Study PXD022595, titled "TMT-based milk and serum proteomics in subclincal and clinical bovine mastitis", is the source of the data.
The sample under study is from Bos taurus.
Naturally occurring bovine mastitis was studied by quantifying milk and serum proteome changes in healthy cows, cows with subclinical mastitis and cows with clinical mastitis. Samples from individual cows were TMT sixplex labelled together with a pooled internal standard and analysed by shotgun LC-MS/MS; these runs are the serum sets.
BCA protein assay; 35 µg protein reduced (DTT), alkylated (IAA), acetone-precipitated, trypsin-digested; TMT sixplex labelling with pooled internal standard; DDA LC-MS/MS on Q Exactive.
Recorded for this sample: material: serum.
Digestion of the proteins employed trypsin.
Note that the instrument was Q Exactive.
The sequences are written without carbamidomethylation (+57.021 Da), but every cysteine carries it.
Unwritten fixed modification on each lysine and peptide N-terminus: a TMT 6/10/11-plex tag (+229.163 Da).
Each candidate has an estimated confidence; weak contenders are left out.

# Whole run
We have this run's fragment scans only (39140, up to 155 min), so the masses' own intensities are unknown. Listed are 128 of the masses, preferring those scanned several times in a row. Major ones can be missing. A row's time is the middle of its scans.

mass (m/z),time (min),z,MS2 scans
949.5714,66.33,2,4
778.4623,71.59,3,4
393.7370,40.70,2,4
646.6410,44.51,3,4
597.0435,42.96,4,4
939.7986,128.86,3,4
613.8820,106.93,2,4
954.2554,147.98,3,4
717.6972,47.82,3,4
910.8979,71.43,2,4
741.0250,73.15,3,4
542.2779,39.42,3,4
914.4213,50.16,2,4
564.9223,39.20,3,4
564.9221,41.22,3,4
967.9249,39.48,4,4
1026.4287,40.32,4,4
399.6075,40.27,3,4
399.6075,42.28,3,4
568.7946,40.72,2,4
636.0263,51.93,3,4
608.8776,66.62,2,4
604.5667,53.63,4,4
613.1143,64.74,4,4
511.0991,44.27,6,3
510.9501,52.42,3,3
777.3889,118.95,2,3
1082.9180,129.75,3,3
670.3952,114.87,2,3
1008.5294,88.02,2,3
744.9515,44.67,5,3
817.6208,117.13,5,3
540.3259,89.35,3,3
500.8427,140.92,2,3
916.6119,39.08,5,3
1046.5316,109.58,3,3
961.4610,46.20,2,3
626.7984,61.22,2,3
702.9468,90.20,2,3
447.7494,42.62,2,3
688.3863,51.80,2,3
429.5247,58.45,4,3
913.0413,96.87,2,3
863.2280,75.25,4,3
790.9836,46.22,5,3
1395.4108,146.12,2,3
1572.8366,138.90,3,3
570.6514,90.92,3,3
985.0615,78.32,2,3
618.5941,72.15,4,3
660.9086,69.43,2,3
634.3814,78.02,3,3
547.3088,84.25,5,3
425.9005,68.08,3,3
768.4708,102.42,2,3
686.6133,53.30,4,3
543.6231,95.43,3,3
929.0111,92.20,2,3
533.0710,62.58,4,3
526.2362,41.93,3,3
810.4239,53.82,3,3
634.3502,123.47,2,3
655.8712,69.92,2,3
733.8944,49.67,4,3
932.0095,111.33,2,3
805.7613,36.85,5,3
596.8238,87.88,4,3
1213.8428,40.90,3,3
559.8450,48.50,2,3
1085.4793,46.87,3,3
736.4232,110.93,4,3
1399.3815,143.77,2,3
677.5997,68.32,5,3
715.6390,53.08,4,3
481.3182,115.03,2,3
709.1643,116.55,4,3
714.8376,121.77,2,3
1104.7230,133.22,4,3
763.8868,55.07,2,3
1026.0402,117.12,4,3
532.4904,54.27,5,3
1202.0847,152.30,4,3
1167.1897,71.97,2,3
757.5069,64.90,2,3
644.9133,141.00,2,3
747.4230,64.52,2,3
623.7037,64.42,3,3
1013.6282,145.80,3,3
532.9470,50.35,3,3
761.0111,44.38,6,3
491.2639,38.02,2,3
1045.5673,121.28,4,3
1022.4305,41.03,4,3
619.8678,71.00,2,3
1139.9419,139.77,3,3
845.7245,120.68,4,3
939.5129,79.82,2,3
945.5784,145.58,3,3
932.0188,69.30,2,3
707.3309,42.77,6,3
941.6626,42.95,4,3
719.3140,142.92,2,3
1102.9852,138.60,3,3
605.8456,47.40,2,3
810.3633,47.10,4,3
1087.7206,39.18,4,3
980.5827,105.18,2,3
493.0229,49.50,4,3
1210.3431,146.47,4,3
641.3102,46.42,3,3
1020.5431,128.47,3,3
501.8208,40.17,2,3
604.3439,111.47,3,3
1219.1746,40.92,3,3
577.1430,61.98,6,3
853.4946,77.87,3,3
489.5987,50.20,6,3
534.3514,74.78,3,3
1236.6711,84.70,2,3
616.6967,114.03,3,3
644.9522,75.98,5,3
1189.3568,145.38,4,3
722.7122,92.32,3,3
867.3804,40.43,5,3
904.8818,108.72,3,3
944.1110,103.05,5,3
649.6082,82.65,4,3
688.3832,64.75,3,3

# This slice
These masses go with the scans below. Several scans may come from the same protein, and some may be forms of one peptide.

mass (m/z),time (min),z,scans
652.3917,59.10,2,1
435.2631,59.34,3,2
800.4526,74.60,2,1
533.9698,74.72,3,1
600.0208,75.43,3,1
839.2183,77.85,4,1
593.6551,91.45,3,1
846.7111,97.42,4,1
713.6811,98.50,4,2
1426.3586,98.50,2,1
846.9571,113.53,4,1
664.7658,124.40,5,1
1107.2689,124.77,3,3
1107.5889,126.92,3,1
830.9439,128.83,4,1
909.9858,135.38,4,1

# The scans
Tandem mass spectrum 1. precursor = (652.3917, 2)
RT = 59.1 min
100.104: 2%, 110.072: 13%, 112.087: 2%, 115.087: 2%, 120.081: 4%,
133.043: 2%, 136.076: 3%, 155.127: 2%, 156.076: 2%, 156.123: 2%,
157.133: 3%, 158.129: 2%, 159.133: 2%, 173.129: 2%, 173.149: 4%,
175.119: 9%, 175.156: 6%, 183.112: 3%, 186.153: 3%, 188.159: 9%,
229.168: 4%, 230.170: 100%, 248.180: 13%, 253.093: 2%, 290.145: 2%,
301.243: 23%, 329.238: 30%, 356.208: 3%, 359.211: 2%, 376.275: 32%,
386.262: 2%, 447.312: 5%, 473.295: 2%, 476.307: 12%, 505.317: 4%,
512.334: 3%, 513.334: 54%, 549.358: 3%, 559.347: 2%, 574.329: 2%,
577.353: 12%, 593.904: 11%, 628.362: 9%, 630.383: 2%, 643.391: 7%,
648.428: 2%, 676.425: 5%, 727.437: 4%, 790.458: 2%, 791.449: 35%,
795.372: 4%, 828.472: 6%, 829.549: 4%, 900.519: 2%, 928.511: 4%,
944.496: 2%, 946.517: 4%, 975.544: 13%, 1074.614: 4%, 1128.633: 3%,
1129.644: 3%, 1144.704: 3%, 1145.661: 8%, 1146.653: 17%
Fragment matches:
mz,ion
376.275,y1
513.334,y2
628.362,y3
828.472,y5
975.544,y6
329.238,b1
476.307,b2
577.353,b3
676.425,b4
791.449,b5
928.511,b6
559.347,b3-H2O
301.243,a1
549.358,a3
648.428,a4
900.519,a6
643.391,prec-H2O++
253.093,DH internal
110.072,immonium H
120.081,immonium F
230.170,intact tag
Putative IDs: {"VFTVDHK": "firm, 99%"}

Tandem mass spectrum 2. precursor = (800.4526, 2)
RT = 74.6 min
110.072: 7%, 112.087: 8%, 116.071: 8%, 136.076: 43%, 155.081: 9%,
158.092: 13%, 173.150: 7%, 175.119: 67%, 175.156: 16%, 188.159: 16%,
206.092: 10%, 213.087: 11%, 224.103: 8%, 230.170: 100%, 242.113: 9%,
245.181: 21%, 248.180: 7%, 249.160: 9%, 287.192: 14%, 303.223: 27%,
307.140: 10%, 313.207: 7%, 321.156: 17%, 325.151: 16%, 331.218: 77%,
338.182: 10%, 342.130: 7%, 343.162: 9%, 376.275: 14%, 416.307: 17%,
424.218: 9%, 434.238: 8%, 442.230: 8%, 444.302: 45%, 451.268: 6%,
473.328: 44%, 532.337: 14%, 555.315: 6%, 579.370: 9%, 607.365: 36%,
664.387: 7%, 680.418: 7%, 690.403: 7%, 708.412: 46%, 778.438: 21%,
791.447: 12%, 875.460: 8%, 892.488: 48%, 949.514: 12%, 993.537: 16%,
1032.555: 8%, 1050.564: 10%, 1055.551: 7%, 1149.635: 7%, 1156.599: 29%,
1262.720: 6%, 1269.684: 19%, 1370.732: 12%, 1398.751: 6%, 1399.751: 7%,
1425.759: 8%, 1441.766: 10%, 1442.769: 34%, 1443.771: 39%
Fragment matches:
mz,ion
175.119,y1
338.182,y2
451.268,y3
892.488,y8
993.537,y9
1156.599,y10
1269.684,y11
331.218,b1
444.302,b2
607.365,b3
708.412,b4
949.514,b7
1050.564,b8
1149.635,b9
1262.720,b10
158.092,y1-NH3
321.156,y2-NH3
434.238,y3-NH3
875.460,y8-NH3
690.403,b4-H2O
1032.555,b8-H2O
303.223,a1
416.307,a2
579.370,a3
680.418,a4
791.447,prec-H2O++
155.081,PG internal
224.103,PGS-H2O internal
242.113,PGS internal
343.162,TPGS internal
442.230,PGSTV internal
555.315,PGSTVL internal
112.087,immonium R-NH3
136.076,immonium Y
230.170,intact tag
Putative IDs: {"TIYTPGSTVLYR": "firm, 99%"}

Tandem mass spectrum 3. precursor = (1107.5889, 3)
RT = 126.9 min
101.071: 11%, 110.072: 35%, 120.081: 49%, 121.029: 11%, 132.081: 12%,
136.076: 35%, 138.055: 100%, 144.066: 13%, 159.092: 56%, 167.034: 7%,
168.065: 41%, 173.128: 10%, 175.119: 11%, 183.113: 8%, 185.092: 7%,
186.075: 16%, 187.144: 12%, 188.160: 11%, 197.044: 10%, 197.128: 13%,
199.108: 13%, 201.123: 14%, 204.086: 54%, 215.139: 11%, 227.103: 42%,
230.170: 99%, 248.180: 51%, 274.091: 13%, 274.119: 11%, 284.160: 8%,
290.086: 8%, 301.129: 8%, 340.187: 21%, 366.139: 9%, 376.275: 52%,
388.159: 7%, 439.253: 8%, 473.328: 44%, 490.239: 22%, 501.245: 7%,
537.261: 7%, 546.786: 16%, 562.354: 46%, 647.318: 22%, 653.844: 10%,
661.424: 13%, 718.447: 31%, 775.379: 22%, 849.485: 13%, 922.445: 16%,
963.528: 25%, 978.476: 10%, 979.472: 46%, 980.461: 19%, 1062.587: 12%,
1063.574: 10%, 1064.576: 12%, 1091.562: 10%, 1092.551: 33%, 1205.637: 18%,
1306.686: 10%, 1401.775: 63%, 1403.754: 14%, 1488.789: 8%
Fragment matches:
mz,ion
376.275,y1
562.354,y2
661.424,y3
718.447,y4
849.485,y5
963.528,y6
1062.587,y7
1401.775,y10
647.318,b4
775.379,b5
922.445,b6
979.472,b7
1092.551,b8
1205.637,b9
1306.686,b10
1488.789,b12-H2O
340.187,IPE internal
388.159,SWN internal
439.253,PELV internal
501.245,LSWN internal
101.071,immonium Q
120.081,immonium F
159.092,immonium W
230.170,intact tag
Putative IDs: {"SSQN[+0.9840]QFGILTLSWNIPELVNMGVWK": "fair, 75%", "SSQ[+0.9840]NQFGILTLSWNIPELVNMGVWK": "speculative, 10%"}
Positional isomers that this scan does not fully resolve.

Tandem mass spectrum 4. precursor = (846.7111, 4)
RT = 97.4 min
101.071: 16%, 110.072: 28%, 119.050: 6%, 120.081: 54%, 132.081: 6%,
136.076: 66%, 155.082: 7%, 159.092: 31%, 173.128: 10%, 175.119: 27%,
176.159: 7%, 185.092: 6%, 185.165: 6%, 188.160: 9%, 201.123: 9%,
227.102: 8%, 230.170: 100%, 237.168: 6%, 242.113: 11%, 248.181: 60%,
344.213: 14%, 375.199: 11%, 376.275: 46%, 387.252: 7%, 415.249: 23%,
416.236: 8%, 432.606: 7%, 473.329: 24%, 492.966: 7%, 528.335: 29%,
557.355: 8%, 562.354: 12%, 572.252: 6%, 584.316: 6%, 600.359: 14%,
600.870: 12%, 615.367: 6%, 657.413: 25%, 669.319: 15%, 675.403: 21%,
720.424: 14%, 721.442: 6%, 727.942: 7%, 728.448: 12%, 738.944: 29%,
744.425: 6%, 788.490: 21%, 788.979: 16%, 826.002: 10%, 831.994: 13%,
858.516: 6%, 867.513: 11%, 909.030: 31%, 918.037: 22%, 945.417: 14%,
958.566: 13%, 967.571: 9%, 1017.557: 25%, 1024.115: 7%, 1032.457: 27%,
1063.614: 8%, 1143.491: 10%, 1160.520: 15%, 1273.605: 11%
Fragment matches:
mz,ion
175.119,y1
375.199,y3
416.236,b2
600.359,b4
557.355,b7++
600.870,b8++
657.413,b9++
738.944,b10++
831.994,b12++
867.513,b13++
918.037,b14++
967.571,b15++
1024.115,b16++
1032.457,y10-CH4SO
1160.520,y11-CH4SO
1273.605,y12-CH4SO
858.516,b13-H2O++
909.030,b14-H2O++
958.566,b15-H2O++
721.442,KSIY internal
101.071,immonium Q
136.076,immonium Y
230.170,intact tag
Putative IDs: {"ADALVGKSIYVSATVILQSGSDM[+15.9949]VEAER": "firm, 99%"}

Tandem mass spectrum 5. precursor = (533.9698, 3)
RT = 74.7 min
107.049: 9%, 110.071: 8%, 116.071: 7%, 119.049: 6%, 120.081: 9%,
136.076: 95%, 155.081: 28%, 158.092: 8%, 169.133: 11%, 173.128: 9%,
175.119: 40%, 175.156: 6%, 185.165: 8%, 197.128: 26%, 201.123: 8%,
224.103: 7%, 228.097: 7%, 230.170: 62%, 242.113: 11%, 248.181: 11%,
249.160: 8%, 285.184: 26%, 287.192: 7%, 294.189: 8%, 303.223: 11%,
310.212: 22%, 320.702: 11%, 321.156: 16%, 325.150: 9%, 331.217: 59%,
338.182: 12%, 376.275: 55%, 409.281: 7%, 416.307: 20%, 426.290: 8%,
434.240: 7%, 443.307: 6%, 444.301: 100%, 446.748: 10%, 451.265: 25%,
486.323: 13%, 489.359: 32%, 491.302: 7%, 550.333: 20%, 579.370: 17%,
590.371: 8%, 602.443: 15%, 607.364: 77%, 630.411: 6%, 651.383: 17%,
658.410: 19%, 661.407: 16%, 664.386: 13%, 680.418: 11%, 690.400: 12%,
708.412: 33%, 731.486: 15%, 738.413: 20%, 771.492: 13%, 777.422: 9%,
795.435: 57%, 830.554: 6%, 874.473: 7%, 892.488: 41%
Same neutral mass as scan 2, in a different charge state and at about the same time. The peaks in common include that scan's b1, b2, b3, b4, y1, y2, y3 and y8.
Fragment matches:
mz,ion
175.119,y1
338.182,y2
451.265,y3
550.333,y4
651.383,y5
738.413,y6
795.435,y7
892.488,y8
446.748,y8++
331.217,b1
444.301,b2
607.364,b3
708.412,b4
158.092,y1-NH3
321.156,y2-NH3
434.240,y3-NH3
777.422,y7-H2O
874.473,y8-H2O
426.290,b2-H2O
690.400,b4-H2O
303.223,a1
416.307,a2
579.370,a3
680.418,a4
155.081,PG internal
173.128,TV-CO internal
201.123,TV internal
224.103,PGS-H2O internal
242.113,PGS internal
136.076,immonium Y
230.170,intact tag
Putative IDs: {"TIYTPGSTVLYR": "firm, 99%"}

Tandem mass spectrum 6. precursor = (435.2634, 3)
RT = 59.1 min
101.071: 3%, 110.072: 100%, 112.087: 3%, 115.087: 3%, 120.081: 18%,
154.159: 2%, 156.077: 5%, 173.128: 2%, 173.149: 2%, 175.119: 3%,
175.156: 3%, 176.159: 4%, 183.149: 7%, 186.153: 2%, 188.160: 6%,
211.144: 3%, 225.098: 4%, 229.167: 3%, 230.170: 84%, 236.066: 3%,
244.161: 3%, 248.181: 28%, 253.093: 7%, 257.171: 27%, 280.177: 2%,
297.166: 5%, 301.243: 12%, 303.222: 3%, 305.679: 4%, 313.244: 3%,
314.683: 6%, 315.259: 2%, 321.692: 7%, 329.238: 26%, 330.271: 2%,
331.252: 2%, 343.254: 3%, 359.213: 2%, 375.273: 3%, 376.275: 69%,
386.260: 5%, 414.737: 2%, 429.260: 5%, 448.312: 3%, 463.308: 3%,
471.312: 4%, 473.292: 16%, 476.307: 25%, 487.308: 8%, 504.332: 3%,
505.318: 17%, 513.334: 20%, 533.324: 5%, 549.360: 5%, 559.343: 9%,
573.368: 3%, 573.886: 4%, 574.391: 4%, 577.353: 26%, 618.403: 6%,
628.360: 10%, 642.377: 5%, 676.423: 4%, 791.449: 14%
Same neutral mass as scan 1, in a different charge state and at about the same time. Recurring here: that scan's b1, b2, b3, b4, b5, y1, y2 and y3.
Fragment matches:
mz,ion
376.275,y1
513.334,y2
257.171,y2++
628.360,y3
314.683,y3++
329.238,b1
476.307,b2
577.353,b3
676.423,b4
791.449,b5
305.679,y3-H2O++
559.343,b3-H2O
301.243,a1
448.312,a2
549.360,a3
429.260,prec-H2O+++
225.098,DH-CO internal
253.093,DH internal
110.072,immonium H
120.081,immonium F
230.170,intact tag
Putative IDs: {"VFTVDHK": "firm, 99%"}

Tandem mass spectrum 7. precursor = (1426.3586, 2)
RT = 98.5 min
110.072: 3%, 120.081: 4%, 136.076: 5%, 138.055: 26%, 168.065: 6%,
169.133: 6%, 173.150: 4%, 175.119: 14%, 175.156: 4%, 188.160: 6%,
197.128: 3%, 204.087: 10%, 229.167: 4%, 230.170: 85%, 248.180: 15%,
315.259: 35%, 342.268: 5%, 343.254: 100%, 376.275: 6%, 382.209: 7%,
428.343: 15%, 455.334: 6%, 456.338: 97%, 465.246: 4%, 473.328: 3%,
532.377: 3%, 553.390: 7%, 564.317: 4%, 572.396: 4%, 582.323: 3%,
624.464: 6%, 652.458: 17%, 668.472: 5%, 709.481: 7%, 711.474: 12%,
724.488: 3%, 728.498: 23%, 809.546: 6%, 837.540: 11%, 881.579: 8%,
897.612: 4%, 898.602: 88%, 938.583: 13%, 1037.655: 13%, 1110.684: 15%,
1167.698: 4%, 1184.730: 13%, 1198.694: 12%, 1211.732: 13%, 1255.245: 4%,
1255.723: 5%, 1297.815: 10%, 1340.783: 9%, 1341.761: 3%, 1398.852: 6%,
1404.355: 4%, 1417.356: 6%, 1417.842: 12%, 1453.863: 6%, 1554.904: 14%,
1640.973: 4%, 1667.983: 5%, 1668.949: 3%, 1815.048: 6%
Fragment matches:
mz,ion
175.119,y1
532.377,y2
728.498,y4
898.602,y6
1110.684,y8
1211.732,y9
1340.783,y10
1453.863,y11
1554.904,y12
1667.983,y13
1815.048,y14
1198.694,y20++
1255.245,y21++
343.254,b1
456.338,b2
553.390,b3
652.458,b4
709.481,b5
837.540,b6
938.583,b7
1037.655,b8
1184.730,b9
1297.815,b10
1398.852,b11
1640.973,b13
711.474,y4-NH3
881.579,y6-NH3
1167.698,b9-NH3
315.259,a1
428.343,a2
624.464,a4
809.546,a6
1417.356,prec-H2O++
1417.842,prec-NH3++
169.133,PV-CO internal
197.128,PV internal
382.209,PVGQ internal
582.323,PVGQTV internal
120.081,immonium F
230.170,intact tag
Putative IDs: {"LLPVGQTVFITIETPDGIPVKR": "firm, 99%"}

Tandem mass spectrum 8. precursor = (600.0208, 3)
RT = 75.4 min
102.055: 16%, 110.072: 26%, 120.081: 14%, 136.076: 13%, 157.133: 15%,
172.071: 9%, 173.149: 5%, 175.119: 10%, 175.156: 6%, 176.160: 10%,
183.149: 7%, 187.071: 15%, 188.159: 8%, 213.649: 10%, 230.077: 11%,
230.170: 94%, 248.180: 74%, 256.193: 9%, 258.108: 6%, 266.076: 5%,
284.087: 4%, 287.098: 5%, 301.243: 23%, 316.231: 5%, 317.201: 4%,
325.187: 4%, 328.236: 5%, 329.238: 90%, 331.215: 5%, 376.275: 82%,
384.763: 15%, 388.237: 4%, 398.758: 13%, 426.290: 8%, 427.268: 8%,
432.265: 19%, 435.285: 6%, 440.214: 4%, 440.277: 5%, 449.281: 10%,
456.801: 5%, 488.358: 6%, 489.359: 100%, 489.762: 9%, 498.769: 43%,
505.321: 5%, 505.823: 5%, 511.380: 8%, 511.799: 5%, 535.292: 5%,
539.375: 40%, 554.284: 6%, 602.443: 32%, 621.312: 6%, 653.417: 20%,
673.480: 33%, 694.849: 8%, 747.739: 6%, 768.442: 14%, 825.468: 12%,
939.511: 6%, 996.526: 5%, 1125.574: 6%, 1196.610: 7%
Fragment matches:
mz,ion
376.275,y1
489.359,y2
602.443,y3
673.480,y4
329.238,b1
426.290,b2
539.375,b3
653.417,b4
768.442,b5
825.468,b6
939.511,b7
996.526,b8
1125.574,b9
1196.610,b10
301.243,a1
511.380,a3
172.071,GN internal
187.071,GE internal
230.077,ND internal
258.108,GEA internal
287.098,NDG internal
325.187,PIN internal
440.214,PIND internal
102.055,immonium E
230.170,intact tag
Putative IDs: {"VPINDGNGEAILK": "firm, 99%"}

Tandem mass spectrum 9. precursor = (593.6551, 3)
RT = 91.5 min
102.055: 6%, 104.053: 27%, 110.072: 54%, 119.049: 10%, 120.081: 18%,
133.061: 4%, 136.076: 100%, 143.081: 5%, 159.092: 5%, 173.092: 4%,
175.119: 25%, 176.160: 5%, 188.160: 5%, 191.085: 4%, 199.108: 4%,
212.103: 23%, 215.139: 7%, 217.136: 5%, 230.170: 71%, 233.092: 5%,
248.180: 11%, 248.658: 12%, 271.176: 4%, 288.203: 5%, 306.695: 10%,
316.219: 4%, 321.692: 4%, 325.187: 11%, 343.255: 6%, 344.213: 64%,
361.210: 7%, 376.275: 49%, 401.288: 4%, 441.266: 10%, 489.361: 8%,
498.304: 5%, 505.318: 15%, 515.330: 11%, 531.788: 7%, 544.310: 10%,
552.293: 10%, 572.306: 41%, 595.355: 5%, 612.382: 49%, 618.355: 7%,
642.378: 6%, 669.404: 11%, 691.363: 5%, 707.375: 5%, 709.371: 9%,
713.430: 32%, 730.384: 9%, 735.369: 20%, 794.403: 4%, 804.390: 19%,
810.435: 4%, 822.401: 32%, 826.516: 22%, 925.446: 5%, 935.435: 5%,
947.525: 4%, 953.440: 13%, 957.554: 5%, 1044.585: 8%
Fragment matches:
mz,ion
175.119,y1
288.203,y2
401.288,y3
515.330,y4
612.382,y5
306.695,y5++
713.430,y6
826.516,y7
957.554,y8
1044.585,y9
344.213,b1
441.266,b2
572.306,b3
735.369,b4
822.401,b5
953.440,b6
271.176,y2-NH3
498.304,y4-NH3
595.355,y5-NH3
709.371,y12-H2O++
804.390,b5-H2O
935.435,b6-H2O
316.219,a1
544.310,a3
707.375,a4
794.403,a5
925.446,a6
199.108,TP internal
212.103,PN internal
215.139,IT internal
325.187,PNI internal
104.053,immonium M
136.076,immonium Y
230.170,intact tag
Putative IDs: {"NPMYSMITPNILR": "firm, 99%"}

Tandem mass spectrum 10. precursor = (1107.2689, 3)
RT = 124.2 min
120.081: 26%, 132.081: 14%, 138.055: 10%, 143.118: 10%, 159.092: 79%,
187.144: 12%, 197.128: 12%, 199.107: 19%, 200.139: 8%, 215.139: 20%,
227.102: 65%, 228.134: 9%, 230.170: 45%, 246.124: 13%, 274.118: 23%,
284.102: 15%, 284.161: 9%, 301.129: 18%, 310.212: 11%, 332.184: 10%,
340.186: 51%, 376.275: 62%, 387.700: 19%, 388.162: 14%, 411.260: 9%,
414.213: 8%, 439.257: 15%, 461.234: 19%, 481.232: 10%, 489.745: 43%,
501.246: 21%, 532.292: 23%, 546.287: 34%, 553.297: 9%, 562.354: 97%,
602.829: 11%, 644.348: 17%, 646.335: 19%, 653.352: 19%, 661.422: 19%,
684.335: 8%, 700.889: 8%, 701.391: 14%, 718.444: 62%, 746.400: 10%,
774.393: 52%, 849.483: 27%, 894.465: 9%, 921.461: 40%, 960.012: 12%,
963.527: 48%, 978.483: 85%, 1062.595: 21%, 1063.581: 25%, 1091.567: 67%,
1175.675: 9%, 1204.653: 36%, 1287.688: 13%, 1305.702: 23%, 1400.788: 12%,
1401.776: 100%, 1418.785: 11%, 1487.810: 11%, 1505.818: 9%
Fragment matches:
mz,ion
376.275,y1
562.354,y2
661.422,y3
718.444,y4
849.483,y5
963.527,y6
1062.595,y7
1175.675,y8
1401.776,y10
701.391,y10++
532.292,b3
646.335,b4
774.393,b5
921.461,b6
978.483,b7
1091.567,b8
1204.653,b9
1305.702,b10
1418.785,b11
1505.818,b12
644.348,y9-NH3++
1287.688,b10-H2O
1487.810,b12-H2O
746.400,a5
187.144,LT-CO internal
197.128,LT-H2O internal
199.107,PE-CO internal
200.139,NI-CO internal
215.139,LT internal
227.102,PE internal
228.134,NI internal
246.124,SW-CO internal
274.118,SW internal
301.129,WN internal
340.186,IPE internal
388.162,SWN internal
414.213,WNI internal
439.257,PELV internal
501.246,LSWN internal
553.297,PELVN internal
684.335,PELVNM internal
120.081,immonium F
159.092,immonium W
230.170,intact tag
Putative IDs: {"SSQNQFGILTLSWNIPELVNMGVWK": "firm, 99%"}

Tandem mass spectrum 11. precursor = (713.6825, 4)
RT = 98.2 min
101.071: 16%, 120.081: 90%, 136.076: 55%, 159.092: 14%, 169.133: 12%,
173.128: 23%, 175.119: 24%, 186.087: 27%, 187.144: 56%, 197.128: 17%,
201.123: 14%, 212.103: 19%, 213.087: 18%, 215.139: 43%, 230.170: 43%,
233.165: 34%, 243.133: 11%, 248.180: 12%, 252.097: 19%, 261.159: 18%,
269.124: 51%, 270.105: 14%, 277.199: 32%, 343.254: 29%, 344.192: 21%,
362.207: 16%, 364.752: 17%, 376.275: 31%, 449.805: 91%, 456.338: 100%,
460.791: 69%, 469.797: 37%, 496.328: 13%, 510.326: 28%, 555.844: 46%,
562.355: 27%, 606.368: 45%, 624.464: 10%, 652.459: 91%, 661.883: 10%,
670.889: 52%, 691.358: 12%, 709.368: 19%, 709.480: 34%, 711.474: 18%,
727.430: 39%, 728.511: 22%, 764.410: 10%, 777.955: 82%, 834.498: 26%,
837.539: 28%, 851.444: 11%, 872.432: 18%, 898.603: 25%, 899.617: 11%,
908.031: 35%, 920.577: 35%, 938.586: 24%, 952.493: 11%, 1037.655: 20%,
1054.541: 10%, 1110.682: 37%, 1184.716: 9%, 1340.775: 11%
The same neutral mass as scan 7, at another charge and at about the same time. Shared peaks include scan 7's b6, b7, b8, b9, y1, y6, y8 and y10.
Fragment matches:
mz,ion
175.119,y1
364.752,y4++
898.603,y6
449.805,y6++
1110.682,y8
555.844,y8++
606.368,y9++
1340.775,y10
670.889,y10++
727.430,y11++
777.955,y12++
834.498,y13++
908.031,y14++
343.254,b1
456.338,b2
652.459,b4
709.480,b5
837.539,b6
938.586,b7
1037.655,b8
1184.716,b9
711.474,y4-NH3
661.883,y10-H2O++
920.577,b7-H2O
624.464,a4
169.133,PV-CO internal
173.128,TV-CO internal
186.087,GQ internal
187.144,IT-CO internal
197.128,PV internal
201.123,TV internal
213.087,PD internal
215.139,IT internal
233.165,FI-CO internal
243.133,IE internal
261.159,FI internal
362.207,FIT internal
101.071,immonium Q
120.081,immonium F
230.170,intact tag
Putative IDs: {"LLPVGQTVFITIETPDGIPVKR": "firm, 99%"}

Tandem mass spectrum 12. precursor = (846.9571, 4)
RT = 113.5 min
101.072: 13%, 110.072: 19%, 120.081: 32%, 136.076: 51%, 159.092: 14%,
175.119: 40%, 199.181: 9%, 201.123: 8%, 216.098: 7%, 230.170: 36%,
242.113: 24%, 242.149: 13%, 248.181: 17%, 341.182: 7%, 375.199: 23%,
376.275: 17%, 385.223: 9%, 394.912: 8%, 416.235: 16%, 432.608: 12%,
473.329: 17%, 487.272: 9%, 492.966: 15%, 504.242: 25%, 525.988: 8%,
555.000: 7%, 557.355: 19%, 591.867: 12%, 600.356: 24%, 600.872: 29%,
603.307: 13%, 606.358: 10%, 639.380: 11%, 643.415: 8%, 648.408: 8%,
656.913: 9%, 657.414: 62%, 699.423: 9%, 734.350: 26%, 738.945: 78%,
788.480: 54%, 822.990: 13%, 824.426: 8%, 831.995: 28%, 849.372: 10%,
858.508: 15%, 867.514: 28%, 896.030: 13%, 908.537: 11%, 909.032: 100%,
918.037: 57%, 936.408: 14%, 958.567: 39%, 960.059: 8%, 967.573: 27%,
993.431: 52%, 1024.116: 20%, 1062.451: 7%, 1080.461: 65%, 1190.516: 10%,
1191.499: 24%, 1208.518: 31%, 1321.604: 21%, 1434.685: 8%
Fragment matches:
mz,ion
175.119,y1
375.199,y3
504.242,y4
603.307,y5
416.235,b2
487.272,b3
600.356,b4
699.423,b5
557.355,b7++
600.872,b8++
657.414,b9++
738.945,b10++
788.480,b11++
831.995,b12++
867.514,b13++
918.037,b14++
967.573,b15++
1024.116,b16++
591.867,b8-H2O++
648.408,b9-H2O++
822.990,b12-H2O++
858.508,b13-H2O++
909.032,b14-H2O++
958.567,b15-H2O++
201.123,SI internal
216.098,QS internal
242.149,LQ internal
101.072,immonium Q
136.076,immonium Y
230.170,intact tag
Putative IDs: {"ADALVGKSIYVSATVILQSGSDM[+15.9949]VEAER selected as M+1": "good, 90%", "ADALVGKSIYVSATVILQ[+0.9840]SGSDM[+15.9949]VEAER": "speculative, 5%"}
A deamidated peptide is hard to tell from a heavier isotope of the unmodified one.

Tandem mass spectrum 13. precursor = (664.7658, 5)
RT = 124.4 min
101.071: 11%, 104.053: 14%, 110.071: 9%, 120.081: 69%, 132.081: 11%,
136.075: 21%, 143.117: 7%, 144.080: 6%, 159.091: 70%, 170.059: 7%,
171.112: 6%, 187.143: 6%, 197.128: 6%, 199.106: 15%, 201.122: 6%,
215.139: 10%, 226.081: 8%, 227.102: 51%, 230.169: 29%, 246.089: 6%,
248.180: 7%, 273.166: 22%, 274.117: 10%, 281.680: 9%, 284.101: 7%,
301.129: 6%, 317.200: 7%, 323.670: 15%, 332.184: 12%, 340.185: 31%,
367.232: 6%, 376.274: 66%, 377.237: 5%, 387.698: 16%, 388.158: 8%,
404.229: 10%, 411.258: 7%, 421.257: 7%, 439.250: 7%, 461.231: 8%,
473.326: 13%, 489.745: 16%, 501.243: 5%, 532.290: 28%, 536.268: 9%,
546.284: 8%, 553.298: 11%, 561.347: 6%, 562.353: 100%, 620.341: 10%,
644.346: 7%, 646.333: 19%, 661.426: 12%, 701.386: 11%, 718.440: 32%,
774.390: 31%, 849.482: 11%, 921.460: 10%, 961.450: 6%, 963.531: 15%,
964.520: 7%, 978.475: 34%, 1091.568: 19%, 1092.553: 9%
The same neutral mass as scan 10, at another charge and at about the same time. Shared peaks include that scan's b8, y1, y2, y3, y4, y5, y6 and y10++.
Fragment matches:
mz,ion
376.274,y1
562.353,y2
281.680,y2++
661.426,y3
718.440,y4
849.482,y5
963.531,y6
701.386,y10++
317.200,b1
404.229,b2
532.290,b3
646.333,b4
774.390,b5
921.460,b6
978.475,b7
1091.568,b8
273.166,y2-NH3++
644.346,y9-NH3++
961.450,b7-NH3
143.117,GI-CO internal
171.112,GI internal
187.143,LT-CO internal
197.128,LT-H2O internal
199.106,PE-CO internal
201.122,LS internal
215.139,LT internal
227.102,PE internal
246.089,NM internal
274.117,SW internal
301.129,WN internal
340.185,IPE internal
388.158,SWN internal
439.250,PELV internal
501.243,LSWN internal
553.298,PELVN internal
101.071,immonium Q
104.053,immonium M
120.081,immonium F
159.091,immonium W
230.169,intact tag
Putative IDs: {"SSQNQFGILTLSWNIPELVNMGVWK": "firm, 99%"}

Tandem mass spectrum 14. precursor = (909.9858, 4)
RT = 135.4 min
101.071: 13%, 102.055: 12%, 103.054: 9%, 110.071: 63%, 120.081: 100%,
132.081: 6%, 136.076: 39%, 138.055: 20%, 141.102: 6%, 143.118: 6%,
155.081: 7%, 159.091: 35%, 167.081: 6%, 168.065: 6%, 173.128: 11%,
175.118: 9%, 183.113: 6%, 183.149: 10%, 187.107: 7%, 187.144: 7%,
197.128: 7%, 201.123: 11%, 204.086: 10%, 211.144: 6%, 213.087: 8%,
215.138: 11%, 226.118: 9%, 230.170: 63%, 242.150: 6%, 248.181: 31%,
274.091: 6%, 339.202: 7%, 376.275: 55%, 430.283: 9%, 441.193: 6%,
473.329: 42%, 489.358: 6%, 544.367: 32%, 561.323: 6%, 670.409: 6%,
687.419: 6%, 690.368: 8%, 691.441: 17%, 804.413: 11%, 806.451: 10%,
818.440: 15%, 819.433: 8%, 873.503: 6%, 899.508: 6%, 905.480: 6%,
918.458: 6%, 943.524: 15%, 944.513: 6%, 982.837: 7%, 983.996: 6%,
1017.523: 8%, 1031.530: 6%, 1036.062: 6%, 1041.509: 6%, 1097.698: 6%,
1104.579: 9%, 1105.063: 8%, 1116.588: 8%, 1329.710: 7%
Fragment matches:
mz,ion
376.275,y1
544.367,y3
691.441,y4
806.451,y5
943.524,y6
1329.710,y10
1036.062,y18++
1104.579,y19++
918.458,b6
1017.523,b7
1116.588,b8
983.996,b17++
1105.063,b19++
982.837,b26+++
430.283,y2-NH3
1031.530,b18-H2O++
905.480,prec-H2O++++
173.128,TV-CO internal
183.113,TV-H2O internal
187.107,VS internal
187.144,TI-CO internal
197.128,TI-H2O internal
201.123,TV internal
215.138,TI internal
101.071,immonium Q
102.055,immonium E
110.071,immonium H
120.081,immonium F
230.170,intact tag
Putative IDs: {"LESEETVVLEAHGGQGTIQ[+0.9840]VSVTVHDFPAK": "fair, 65%", "LESEETVVLEAHGGQGTIQVSVTVHDFPAK selected as M+1": "speculative, 10%", "LESEETVVLEAHGGQ[+0.9840]GTIQVSVTVHDFPAK": "speculative, 10%"}

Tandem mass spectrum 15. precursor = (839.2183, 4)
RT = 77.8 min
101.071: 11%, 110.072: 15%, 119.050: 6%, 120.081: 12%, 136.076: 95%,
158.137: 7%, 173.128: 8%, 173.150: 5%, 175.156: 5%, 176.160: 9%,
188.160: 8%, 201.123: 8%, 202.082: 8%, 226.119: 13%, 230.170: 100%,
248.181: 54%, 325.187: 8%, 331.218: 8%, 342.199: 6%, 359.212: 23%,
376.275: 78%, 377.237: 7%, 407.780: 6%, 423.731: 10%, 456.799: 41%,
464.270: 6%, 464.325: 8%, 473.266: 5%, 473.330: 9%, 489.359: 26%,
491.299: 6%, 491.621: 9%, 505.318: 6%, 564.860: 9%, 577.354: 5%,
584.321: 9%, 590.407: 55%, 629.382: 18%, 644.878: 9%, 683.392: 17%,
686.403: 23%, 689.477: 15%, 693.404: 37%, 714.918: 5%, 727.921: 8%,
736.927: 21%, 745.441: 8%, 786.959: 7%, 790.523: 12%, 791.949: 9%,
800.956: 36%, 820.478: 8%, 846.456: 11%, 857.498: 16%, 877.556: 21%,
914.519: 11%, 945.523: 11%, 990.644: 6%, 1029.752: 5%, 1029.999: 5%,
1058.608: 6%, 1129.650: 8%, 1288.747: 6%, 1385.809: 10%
Fragment matches:
mz,ion
376.275,y1
489.359,y2
590.407,y3
689.477,y4
790.523,y5
877.556,y6
990.644,y7
577.354,y8++
407.780,b3++
464.325,b4++
564.860,b6++
629.382,b7++
686.403,b8++
736.927,b9++
800.956,b10++
857.498,b11++
914.519,b12++
727.921,b9-H2O++
791.949,b10-H2O++
173.128,LS-CO internal
201.123,LS internal
202.082,SN internal
101.071,immonium Q
136.076,immonium Y
230.170,intact tag
Putative IDs: {"KQVLSNENTQLNSNN[+0.9840]GYLSTVTIK": "fair, 70%", "KQVLSNENTQLNSN[+0.9840]NGYLSTVTIK": "speculative, 15%"}

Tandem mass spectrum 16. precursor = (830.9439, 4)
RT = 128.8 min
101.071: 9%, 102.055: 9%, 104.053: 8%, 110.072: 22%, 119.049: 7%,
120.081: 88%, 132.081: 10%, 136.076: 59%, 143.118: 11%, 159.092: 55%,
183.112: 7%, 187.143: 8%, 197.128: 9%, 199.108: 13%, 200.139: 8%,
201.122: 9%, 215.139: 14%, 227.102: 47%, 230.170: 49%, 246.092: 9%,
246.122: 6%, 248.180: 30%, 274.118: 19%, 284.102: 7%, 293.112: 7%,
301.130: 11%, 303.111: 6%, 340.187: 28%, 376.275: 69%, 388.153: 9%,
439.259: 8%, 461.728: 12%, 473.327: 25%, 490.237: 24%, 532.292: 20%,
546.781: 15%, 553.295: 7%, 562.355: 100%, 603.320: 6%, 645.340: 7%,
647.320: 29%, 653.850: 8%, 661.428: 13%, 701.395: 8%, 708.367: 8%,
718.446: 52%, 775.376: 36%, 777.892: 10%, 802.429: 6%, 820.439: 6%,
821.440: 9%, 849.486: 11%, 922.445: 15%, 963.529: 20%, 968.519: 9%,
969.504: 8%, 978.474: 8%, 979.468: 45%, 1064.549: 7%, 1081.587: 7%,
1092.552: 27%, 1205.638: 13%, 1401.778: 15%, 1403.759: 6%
Against scan 13, the neutral mass is about 0.95 Da heavier. Recurring here: that scan's b3, y1, y2, y3, y4, y5, y6 and y10++.
Fragment matches:
mz,ion
376.275,y1
562.355,y2
661.428,y3
718.446,y4
849.486,y5
963.529,y6
1401.778,y10
701.395,y10++
532.292,b3
647.320,b4
775.376,b5
922.445,b6
979.468,b7
1092.552,b8
1205.638,b9
183.112,LS-H2O internal
187.143,LT-CO internal
197.128,LT-H2O internal
199.108,PE-CO internal
201.122,LS internal
215.139,LT internal
227.102,PE internal
246.092,NM internal
246.122,SW-CO internal
274.118,SW internal
301.130,WN internal
303.111,NMG internal
340.187,IPE internal
553.295,PELVN internal
101.071,immonium Q
102.055,immonium E
104.053,immonium M
120.081,immonium F
159.092,immonium W
230.170,intact tag
Putative IDs: {"SSQN[+0.9840]QFGILTLSWNIPELVNMGVWK": "good, 90%"}

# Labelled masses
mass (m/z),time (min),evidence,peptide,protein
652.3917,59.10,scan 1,VFTVDHK,C3
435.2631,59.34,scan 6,VFTVDHK,C3
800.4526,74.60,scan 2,TIYTPGSTVLYR,C3
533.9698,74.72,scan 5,TIYTPGSTVLYR,C3
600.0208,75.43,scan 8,VPINDGNGEAILK,C3
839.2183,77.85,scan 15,KQVLSNENTQLNSNN[+0.9840]GYLSTVTIK (uncertain),C3
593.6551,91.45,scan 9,NPMYSMITPNILR,C3
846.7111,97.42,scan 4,ADALVGKSIYVSATVILQSGSDM[+15.9949]VEAER,C3
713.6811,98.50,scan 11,LLPVGQTVFITIETPDGIPVKR,C3
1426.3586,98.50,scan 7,LLPVGQTVFITIETPDGIPVKR,C3
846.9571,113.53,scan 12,ADALVGKSIYVSATVILQSGSDM[+15.9949]VEAER selected as M+1,C3
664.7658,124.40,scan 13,SSQNQFGILTLSWNIPELVNMGVWK,C3
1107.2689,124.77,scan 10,SSQNQFGILTLSWNIPELVNMGVWK,C3
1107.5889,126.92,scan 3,SSQN[+0.9840]QFGILTLSWNIPELVNMGVWK (site uncertain),C3
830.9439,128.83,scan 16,SSQN[+0.9840]QFGILTLSWNIPELVNMGVWK,C3
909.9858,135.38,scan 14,LESEETVVLEAHGGQGTIQ[+0.9840]VSVTVHDFPAK (modification uncertain),C3

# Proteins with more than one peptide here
- Scans 1, 2, 3, 4, 5, 6, 7, 8, 9, 10, 11, 12, 13, 14, 15 and 16: 9 peptides of Complement C3 (C3, Q2UVX4). These scans cover residues 23-89, 136-176, 180-204, 290-302 and 315-342 of its 1661 residues.